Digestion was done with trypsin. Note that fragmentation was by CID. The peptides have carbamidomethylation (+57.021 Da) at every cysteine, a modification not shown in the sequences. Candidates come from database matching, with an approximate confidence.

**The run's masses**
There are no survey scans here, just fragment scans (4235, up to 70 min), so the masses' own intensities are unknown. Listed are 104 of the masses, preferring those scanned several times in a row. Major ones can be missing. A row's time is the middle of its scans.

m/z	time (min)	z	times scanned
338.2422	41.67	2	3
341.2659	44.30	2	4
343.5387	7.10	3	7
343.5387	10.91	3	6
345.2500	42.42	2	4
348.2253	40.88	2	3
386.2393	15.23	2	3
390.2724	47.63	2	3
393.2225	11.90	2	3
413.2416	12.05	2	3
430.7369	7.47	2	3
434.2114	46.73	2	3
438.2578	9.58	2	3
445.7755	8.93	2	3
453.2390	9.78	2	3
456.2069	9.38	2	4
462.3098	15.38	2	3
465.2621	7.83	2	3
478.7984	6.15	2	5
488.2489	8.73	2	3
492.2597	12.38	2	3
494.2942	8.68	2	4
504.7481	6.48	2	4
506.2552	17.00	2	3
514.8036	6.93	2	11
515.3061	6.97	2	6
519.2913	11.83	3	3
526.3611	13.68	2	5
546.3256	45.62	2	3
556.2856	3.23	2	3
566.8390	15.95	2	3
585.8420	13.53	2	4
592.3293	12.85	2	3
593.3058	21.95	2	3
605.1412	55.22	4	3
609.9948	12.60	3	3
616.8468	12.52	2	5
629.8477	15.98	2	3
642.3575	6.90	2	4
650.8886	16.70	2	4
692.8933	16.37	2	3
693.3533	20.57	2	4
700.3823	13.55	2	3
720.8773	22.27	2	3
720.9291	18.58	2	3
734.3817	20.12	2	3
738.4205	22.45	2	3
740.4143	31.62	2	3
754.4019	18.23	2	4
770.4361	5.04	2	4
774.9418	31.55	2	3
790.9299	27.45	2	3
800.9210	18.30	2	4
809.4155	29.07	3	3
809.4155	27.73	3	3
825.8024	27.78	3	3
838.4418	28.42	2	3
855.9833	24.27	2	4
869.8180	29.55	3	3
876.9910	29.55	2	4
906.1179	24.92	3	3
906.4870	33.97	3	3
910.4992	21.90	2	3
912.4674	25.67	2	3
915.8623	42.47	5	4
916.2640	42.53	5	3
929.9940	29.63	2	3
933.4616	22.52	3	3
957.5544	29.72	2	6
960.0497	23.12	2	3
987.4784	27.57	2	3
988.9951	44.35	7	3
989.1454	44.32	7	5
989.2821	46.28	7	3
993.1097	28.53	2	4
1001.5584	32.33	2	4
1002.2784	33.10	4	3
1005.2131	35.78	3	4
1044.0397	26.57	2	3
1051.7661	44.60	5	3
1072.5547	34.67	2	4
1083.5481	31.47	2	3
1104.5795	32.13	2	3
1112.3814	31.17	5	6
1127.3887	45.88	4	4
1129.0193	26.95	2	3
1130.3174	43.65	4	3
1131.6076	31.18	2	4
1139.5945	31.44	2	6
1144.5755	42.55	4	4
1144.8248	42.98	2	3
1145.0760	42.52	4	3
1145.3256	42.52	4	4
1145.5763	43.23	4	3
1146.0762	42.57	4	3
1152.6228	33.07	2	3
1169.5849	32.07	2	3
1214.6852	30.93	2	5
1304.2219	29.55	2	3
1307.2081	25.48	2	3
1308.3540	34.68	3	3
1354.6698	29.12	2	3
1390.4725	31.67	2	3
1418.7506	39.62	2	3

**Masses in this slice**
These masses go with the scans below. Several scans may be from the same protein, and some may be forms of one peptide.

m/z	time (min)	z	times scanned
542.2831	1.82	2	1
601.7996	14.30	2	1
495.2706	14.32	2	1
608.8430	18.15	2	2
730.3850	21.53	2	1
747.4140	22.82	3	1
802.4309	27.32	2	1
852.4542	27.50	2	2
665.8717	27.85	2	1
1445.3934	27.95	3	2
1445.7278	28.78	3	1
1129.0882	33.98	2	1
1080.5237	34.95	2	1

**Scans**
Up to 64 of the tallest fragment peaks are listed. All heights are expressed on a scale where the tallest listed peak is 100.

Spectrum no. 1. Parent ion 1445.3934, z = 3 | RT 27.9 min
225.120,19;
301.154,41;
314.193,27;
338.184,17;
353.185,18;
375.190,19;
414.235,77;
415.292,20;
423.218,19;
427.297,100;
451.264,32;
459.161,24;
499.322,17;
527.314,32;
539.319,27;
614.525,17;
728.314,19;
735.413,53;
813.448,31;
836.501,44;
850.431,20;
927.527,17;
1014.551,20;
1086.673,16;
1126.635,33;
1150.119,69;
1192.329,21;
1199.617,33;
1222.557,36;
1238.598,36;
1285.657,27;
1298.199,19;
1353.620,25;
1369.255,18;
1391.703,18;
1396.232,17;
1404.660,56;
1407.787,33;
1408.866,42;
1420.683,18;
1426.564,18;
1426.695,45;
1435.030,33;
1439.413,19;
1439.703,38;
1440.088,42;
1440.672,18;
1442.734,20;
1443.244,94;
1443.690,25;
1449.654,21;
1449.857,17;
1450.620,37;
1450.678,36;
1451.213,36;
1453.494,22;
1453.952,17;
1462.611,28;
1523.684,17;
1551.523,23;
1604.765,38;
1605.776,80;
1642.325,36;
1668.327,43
Top candidate: LTQALTGQLSIPIKFEYSNGHVGNLMAPDSVSDDGLNIYR - 0.90
Marked peaks: 338.184: y2; 414.235: b4; 451.264: y3; 499.322: a5; 527.314: b5; 735.413: y6; 813.448: b8; 850.431: y7; 1126.635: b11; 1150.119: b21^2+; 1238.598: y11; 1353.620: y12; 1439.413: precursor-H2O^3+; 1439.703: precursor-NH3^3+; 1442.734: b27^2+; 1450.678: y13; 1604.765: y29^2+

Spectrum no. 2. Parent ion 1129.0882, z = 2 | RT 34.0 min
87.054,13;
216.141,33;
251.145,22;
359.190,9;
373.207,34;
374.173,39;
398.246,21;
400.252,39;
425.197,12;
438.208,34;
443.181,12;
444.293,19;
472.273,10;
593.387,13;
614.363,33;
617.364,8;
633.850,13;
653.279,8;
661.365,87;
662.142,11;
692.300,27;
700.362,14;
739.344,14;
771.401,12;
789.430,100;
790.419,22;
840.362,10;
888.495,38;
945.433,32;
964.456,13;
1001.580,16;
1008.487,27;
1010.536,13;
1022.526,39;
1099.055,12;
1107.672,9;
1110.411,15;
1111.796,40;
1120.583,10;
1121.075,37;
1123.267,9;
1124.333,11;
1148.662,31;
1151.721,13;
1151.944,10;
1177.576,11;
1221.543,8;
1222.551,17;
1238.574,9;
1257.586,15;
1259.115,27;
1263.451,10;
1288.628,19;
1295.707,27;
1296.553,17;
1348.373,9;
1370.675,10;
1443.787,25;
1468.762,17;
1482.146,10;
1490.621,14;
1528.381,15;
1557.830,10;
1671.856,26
Top candidate: ITGTVNNDFFFLVQPFEIR - 0.99
Marked peaks: 87.054: imm(N); 373.207: b4; 374.173: PFE internal; 472.273: b5; 661.365: y5; 700.362: b7; 771.401: y6-H2O; 789.430: y6; 888.495: y7; 945.433: b9-NH3; 1001.580: y8; 1120.583: precursor-NH3^2+; 1148.662: y9; 1238.574: b11-H2O; 1295.707: y10; 1468.762: b13; 1557.830: y12; 1671.856: y13

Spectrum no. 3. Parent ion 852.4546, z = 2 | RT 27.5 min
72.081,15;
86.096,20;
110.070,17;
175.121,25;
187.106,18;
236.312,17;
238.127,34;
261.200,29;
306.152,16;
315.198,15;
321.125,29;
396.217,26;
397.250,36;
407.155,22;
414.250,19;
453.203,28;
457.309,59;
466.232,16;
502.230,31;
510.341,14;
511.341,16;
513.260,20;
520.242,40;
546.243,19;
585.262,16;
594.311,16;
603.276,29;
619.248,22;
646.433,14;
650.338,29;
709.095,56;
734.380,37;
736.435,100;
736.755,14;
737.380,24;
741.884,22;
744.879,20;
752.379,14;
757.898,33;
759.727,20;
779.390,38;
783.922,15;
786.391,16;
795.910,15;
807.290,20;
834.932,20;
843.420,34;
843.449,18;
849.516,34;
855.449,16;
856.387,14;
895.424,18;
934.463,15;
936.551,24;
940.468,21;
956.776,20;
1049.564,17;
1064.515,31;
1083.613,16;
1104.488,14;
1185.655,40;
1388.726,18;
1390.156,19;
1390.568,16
Top candidate: LSDGFTFSIPELHLK - 0.99
Marked peaks: 86.096: imm(L/I); 110.070: imm(H); 397.250: y3; 407.155: SDGF internal; 502.230: b5-H2O; 510.341: y4; 520.242: b5; 603.276: b6-H2O; 736.435: y6; 779.390: b14^2+; 795.910: y14^2+; 843.449: precursor-H2O^2+; 849.516: y7; 936.551: y8; 1083.613: y9

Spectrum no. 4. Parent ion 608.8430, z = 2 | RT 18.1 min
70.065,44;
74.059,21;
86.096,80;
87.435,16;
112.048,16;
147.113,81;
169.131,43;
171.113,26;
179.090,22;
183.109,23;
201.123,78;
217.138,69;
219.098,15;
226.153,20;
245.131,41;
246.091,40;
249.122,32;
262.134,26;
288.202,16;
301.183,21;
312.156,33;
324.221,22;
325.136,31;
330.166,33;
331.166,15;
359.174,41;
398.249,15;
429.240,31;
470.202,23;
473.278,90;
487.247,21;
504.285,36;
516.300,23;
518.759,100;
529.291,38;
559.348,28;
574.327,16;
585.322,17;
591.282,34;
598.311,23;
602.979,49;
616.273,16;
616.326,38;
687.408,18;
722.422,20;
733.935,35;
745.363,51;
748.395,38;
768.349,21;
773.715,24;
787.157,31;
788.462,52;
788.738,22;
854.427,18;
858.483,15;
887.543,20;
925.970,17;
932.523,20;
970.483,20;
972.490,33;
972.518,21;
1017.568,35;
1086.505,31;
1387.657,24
Top candidate: ISEVTLTGQIR - 0.90
Marked peaks: 74.059: imm(T); 86.096: imm(L/I); 201.123: b2; 288.202: y2; 312.156: b3-H2O; 330.166: b3; 398.249: y3-H2O; 429.240: b4; 473.278: y4; 574.327: y5; 687.408: y6; 788.462: y7; 887.543: y8

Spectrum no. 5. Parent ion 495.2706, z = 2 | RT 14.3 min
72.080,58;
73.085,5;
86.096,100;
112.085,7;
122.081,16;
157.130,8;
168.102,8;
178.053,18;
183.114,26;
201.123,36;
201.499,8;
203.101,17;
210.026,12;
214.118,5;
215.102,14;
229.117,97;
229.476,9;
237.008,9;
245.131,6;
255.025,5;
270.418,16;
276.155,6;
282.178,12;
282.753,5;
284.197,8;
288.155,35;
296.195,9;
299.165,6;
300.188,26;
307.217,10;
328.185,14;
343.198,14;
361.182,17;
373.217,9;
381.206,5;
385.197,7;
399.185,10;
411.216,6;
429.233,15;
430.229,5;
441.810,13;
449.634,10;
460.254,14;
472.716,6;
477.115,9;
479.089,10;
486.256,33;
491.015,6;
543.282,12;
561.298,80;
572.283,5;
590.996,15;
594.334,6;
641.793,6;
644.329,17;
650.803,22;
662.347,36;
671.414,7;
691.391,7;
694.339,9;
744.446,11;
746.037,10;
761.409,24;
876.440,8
Top candidate: LDVTTVADR - 0.90
Marked peaks: 72.080: imm(V); 73.085: imm(V) iso1; 86.096: imm(L/I); 201.123: a2; 203.101: TT internal; 215.102: DV internal; 229.117: b2; 300.188: a3; 328.185: b3; 361.182: y3; 381.206: y7^2+; 411.216: b4-H2O; 429.233: b4; 460.254: y4; 486.256: precursor-H2O^2+; 543.282: y5-H2O; 561.298: y5; 644.329: y6-H2O; 662.347: y6; 761.409: y7; 876.440: y8

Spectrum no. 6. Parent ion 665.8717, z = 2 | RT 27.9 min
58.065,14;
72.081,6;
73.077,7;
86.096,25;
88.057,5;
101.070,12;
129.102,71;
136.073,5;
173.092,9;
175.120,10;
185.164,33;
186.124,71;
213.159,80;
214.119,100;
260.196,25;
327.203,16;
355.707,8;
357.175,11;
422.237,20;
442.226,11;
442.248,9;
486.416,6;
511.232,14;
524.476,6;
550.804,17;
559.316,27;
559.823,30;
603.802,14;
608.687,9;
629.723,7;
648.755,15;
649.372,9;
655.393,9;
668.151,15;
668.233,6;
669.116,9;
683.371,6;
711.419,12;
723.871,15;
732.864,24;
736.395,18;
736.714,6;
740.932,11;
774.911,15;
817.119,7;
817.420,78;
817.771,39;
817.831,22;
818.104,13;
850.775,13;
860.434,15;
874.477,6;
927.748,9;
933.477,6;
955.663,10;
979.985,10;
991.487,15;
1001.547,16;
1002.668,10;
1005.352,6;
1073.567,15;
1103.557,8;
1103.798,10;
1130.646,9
Top candidate: NVLDQIKEMLK - 0.95
Marked peaks: 72.081: imm(V); 86.096: imm(L/I); 101.070: imm(Q); 129.102: y1-H2O; 186.124: a2; 214.119: b2; 260.196: y2; 327.203: b3; 357.175: LDQ internal; 442.226: b4; 550.804: y9-NH3^2+; 559.316: y9^2+; 559.823: y9^2+ iso1; 683.371: b6

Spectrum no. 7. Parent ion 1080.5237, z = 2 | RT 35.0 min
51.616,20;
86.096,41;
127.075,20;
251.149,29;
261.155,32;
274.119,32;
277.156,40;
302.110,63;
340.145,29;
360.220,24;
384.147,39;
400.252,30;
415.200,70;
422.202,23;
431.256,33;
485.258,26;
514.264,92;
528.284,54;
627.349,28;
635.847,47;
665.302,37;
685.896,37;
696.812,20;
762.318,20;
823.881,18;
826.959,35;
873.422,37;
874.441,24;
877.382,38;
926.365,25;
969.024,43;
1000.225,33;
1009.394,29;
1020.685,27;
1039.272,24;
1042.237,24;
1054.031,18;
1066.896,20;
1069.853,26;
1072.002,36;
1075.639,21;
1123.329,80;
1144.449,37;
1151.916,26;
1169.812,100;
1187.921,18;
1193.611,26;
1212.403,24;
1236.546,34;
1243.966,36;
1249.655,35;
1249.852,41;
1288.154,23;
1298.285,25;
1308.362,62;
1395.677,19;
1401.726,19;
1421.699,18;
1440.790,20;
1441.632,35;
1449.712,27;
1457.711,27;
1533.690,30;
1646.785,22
Top candidate: DWLVIPDAAAAYIYEAVNK and a potassium ion in place of a proton (+37.956 Da), position not fixed by the fragments - 0.40
Marked peaks: 86.096: imm(L/I); 261.155: y2; 274.119: a2; 302.110: b2; 360.220: y3; 415.200: b3; 431.256: y4; 514.264: b4; 627.349: b5; 823.881: y15^2+; 873.422: y16^2+; 877.382: b7; 1072.002: precursor-NH3^2+; 1533.690: y14; 1646.785: y15

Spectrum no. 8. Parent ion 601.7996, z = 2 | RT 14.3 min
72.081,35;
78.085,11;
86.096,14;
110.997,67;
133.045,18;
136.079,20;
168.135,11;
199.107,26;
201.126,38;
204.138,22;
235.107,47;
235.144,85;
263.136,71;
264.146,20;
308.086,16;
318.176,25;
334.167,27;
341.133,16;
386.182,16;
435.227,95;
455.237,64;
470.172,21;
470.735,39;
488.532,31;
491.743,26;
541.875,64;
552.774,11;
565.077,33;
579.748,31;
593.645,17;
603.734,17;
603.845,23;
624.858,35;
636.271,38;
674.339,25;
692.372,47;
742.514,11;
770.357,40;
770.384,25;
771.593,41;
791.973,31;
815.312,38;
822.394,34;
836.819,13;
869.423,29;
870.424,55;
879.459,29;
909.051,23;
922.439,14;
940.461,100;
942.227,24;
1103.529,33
Top candidate: VYAVWEHNGK - 0.99
Marked peaks: 72.081: imm(V); 204.138: y2; 235.144: a2; 263.136: b2; 318.176: y3; 455.237: y4; 470.735: y8^2+; 770.357: y6; 869.423: y7; 922.439: y8-H2O; 940.461: y8; 1103.529: y9

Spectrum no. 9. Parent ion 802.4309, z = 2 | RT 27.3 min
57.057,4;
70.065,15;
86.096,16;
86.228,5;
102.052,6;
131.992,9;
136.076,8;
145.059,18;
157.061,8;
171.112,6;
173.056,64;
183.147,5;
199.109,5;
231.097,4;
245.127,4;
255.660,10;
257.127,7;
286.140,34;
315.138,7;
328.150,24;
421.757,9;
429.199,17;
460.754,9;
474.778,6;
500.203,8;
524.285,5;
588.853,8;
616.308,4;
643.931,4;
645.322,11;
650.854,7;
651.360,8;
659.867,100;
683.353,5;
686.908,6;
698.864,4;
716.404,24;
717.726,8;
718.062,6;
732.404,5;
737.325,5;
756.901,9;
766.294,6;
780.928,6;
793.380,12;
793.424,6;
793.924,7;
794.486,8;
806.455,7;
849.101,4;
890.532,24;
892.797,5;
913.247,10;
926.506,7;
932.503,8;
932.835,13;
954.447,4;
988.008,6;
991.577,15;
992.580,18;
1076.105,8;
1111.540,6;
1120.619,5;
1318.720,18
Top candidate: (carb)-ELPTETPLVSAYLK - 0.40
Marked peaks: 70.065: imm(P); 86.096: imm(L/I); 136.076: imm(Y); 145.059: a1; 171.112: PT-CO internal; 173.056: b1; 199.109: PT internal; 231.097: TE internal; 286.140: b2; 328.150: PTE internal; 429.199: PTET internal; 650.854: y12-H2O^2+; 651.360: y12-NH3^2+; 659.867: y12^2+; 716.404: y13^2+; 793.380: b7-H2O; 793.424: precursor-H2O^2+; 793.924: precursor-NH3^2+; 890.532: y8; 991.577: y9; 992.580: y9 iso1; 1120.619: y10; 1318.720: y12

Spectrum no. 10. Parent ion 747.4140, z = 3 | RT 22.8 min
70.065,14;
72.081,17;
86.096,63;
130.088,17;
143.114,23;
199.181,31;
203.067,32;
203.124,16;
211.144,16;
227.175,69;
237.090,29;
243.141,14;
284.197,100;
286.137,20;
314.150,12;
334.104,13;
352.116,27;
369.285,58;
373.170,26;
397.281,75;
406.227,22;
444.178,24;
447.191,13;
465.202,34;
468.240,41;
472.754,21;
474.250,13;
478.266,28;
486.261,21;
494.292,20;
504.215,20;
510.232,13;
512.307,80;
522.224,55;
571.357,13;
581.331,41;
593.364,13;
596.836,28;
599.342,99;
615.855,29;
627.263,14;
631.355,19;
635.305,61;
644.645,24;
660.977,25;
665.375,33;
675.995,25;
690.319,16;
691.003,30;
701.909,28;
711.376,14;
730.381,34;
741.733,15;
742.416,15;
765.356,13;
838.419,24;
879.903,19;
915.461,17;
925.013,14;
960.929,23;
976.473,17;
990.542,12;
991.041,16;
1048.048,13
Top candidate: NKDMHVIPLPLATVHEALNK - 0.90
Marked peaks: 70.065: imm(P); 72.081: imm(V); 86.096: imm(L/I); 130.088: y1-NH3; 243.141: b2; 468.240: b8^2+; 596.836: y11^2+; 665.375: b12^2+; 701.909: y13^2+; 711.376: y6; 741.733: precursor-NH3^3+; 838.419: b7; 990.542: b18^2+; 991.041: y18-NH3^2+

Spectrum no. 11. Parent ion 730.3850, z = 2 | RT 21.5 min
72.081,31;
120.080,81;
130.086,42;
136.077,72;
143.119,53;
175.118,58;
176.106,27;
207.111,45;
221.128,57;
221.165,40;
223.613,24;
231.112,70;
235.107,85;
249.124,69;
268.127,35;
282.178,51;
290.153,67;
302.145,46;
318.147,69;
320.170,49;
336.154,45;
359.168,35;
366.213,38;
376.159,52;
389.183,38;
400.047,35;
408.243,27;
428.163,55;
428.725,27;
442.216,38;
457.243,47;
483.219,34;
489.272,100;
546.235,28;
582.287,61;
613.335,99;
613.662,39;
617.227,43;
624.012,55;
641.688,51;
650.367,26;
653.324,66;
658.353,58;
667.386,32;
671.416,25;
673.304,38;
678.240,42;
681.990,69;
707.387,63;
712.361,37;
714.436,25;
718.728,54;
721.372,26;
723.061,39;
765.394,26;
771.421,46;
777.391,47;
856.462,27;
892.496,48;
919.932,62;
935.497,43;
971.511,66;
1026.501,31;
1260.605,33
Top candidate: AYTFVIDFNNKK - 0.98
Marked peaks: 72.081: imm(V); 120.080: imm(F); 130.086: y1-NH3; 136.077: imm(Y); 207.111: a2; 235.107: b2; 318.147: b3-H2O; 336.154: b3; 376.159: FNN internal; 483.219: b4; 489.272: y8^2+; 582.287: b5; 613.335: y10^2+; 650.367: y5; 721.372: precursor-H2O^2+; 765.394: y6

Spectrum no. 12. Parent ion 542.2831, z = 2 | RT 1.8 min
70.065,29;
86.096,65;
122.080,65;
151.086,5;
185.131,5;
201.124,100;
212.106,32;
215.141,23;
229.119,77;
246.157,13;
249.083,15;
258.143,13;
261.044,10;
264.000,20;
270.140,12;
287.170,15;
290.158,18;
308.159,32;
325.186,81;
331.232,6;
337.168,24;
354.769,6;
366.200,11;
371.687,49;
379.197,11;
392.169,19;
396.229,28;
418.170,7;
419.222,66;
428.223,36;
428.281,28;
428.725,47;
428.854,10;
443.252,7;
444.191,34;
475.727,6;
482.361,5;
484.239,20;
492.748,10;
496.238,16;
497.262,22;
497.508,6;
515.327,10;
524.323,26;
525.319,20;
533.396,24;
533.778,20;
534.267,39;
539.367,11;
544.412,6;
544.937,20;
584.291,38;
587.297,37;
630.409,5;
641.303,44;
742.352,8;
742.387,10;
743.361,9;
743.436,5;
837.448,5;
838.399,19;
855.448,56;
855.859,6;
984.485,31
Top candidate: VELTGSHNAR - 0.99
Marked peaks: 86.096: imm(L/I); 201.124: a2; 215.141: LT internal; 229.119: b2; 246.157: y2; 371.687: y7^2+; 419.222: y8-H2O^2+; 428.223: y8^2+; 443.252: b4; 484.239: y9-NH3^2+; 492.748: y9^2+; 497.262: y4; 584.291: y5; 587.297: b6; 641.303: y6; 742.352: y7; 837.448: y8-H2O; 838.399: b8; 855.448: y8; 984.485: y9

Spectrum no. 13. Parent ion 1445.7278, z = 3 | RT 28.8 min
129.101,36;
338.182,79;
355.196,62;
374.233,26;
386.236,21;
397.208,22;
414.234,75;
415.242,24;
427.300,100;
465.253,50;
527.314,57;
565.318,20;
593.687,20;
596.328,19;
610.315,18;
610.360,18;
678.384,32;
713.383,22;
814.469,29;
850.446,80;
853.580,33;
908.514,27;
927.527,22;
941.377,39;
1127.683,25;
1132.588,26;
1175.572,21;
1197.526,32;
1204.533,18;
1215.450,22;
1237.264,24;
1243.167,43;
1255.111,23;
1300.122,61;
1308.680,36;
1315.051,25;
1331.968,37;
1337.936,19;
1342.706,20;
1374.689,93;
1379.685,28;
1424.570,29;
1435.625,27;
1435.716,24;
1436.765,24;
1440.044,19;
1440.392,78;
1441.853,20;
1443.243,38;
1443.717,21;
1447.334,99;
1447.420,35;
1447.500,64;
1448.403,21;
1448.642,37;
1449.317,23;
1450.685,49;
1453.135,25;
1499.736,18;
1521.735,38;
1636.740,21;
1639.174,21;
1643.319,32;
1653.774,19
Top candidate: LTQALTGQLSIPIKFEYSN(deam)GHVGNLMAPDSVSDDGLNIYR - 0.30; alternatively LTQALTGQLSIPIKFEYSNGHVGN(deam)LMAPDSVSDDGLNIYR - 0.10; alternatively LTQALTGQ(deam)LSIPIKFEYSNGHVGNLMAPDSVSDDGLNIYR - 0.05
Marked peaks, assuming the first: 338.182: y2; 397.208: b4-NH3; 414.234: b4; 527.314: b5; 565.318: y4; 610.360: b6-H2O; 678.384: y5; 850.446: y7; 908.514: b9-H2O; 1440.044: precursor-NH3^3+; 1443.243: b27^2+; 1450.685: y13; 1521.735: y14

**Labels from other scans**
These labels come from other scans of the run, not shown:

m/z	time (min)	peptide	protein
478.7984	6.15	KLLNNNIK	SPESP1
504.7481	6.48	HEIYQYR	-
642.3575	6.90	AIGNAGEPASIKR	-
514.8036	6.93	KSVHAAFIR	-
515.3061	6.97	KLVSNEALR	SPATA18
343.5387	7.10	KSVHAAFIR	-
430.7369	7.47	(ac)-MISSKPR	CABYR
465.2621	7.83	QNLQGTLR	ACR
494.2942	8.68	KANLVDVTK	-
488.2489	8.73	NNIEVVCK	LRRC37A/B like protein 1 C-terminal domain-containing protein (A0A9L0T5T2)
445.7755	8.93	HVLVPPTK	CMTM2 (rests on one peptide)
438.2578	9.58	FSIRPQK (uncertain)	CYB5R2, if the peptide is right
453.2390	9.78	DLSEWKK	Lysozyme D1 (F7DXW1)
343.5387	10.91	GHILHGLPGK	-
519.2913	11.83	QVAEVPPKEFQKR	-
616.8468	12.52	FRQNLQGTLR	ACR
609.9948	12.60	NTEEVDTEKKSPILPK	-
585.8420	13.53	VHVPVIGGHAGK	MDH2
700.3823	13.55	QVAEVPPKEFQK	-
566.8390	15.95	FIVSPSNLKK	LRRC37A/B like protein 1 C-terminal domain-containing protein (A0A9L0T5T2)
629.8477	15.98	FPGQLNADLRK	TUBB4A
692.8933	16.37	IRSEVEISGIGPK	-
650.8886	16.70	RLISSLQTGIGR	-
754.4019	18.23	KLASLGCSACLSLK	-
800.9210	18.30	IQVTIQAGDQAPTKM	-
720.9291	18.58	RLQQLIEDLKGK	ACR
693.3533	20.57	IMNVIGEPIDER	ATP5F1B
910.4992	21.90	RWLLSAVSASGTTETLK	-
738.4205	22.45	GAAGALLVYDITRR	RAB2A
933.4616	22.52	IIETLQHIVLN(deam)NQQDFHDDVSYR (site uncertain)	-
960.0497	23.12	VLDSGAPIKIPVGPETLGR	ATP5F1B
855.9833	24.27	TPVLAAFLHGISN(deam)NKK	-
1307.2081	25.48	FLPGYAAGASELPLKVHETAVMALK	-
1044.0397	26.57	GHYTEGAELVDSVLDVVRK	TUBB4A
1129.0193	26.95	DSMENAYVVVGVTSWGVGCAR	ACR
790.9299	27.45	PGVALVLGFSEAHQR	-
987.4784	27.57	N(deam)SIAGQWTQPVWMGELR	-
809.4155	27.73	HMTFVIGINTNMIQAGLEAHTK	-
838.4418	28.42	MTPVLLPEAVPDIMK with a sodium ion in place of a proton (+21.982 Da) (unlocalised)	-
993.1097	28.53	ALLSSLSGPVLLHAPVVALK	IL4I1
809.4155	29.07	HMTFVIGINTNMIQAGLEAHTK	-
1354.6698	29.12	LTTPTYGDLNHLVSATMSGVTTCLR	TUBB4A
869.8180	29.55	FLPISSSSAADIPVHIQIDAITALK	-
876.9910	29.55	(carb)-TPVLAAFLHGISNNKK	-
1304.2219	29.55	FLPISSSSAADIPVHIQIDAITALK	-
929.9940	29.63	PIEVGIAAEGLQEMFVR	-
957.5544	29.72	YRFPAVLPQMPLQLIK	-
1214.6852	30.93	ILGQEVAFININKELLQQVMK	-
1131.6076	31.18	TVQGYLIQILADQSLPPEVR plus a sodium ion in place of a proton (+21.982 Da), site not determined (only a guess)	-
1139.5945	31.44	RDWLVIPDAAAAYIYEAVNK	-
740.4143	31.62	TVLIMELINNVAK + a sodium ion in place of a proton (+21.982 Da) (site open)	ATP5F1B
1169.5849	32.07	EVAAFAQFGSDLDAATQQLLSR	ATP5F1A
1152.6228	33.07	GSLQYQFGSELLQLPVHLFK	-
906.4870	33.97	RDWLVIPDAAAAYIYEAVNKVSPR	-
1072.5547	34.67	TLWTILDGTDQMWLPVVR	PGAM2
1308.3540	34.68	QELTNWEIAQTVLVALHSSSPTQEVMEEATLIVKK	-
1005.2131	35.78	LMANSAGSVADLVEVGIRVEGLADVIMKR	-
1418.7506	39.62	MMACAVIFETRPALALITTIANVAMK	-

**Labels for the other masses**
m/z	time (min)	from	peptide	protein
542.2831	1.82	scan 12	VELTGSHNAR	-
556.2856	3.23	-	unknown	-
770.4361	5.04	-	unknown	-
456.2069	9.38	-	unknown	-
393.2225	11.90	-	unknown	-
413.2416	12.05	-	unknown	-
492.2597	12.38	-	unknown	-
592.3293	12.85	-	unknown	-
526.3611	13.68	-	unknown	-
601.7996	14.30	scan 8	VYAVWEHNGK	-
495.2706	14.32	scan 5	LDVTTVADR	-
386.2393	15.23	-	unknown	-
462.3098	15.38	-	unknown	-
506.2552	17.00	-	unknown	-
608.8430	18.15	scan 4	ISEVTLTGQIR	-
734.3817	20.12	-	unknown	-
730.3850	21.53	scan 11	AYTFVIDFNNKK	-
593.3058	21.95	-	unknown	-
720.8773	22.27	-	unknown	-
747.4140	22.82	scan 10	NKDMHVIPLPLATVHEALNK	-
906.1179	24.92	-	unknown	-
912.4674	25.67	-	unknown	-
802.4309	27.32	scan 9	(carb)-ELPTETPLVSAYLK (only a guess)	-
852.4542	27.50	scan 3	LSDGFTFSIPELHLK	-
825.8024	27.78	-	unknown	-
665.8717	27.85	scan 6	NVLDQIKEMLK	-
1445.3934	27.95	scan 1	LTQALTGQLSIPIKFEYSNGHVGNLMAPDSVSDDGLNIYR	-
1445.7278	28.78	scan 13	LTQALTGQLSIPIKFEYSN(deam)GHVGNLMAPDSVSDDGLNIYR (only a guess)	-
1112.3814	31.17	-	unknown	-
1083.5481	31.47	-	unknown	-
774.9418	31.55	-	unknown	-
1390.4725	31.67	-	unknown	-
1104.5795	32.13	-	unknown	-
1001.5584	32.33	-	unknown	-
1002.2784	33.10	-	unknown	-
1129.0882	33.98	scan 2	ITGTVNNDFFFLVQPFEIR	-
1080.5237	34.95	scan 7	DWLVIPDAAAAYIYEAVNK with a potassium ion in place of a proton (+37.956 Da) (unlocalised) (only a guess)	-
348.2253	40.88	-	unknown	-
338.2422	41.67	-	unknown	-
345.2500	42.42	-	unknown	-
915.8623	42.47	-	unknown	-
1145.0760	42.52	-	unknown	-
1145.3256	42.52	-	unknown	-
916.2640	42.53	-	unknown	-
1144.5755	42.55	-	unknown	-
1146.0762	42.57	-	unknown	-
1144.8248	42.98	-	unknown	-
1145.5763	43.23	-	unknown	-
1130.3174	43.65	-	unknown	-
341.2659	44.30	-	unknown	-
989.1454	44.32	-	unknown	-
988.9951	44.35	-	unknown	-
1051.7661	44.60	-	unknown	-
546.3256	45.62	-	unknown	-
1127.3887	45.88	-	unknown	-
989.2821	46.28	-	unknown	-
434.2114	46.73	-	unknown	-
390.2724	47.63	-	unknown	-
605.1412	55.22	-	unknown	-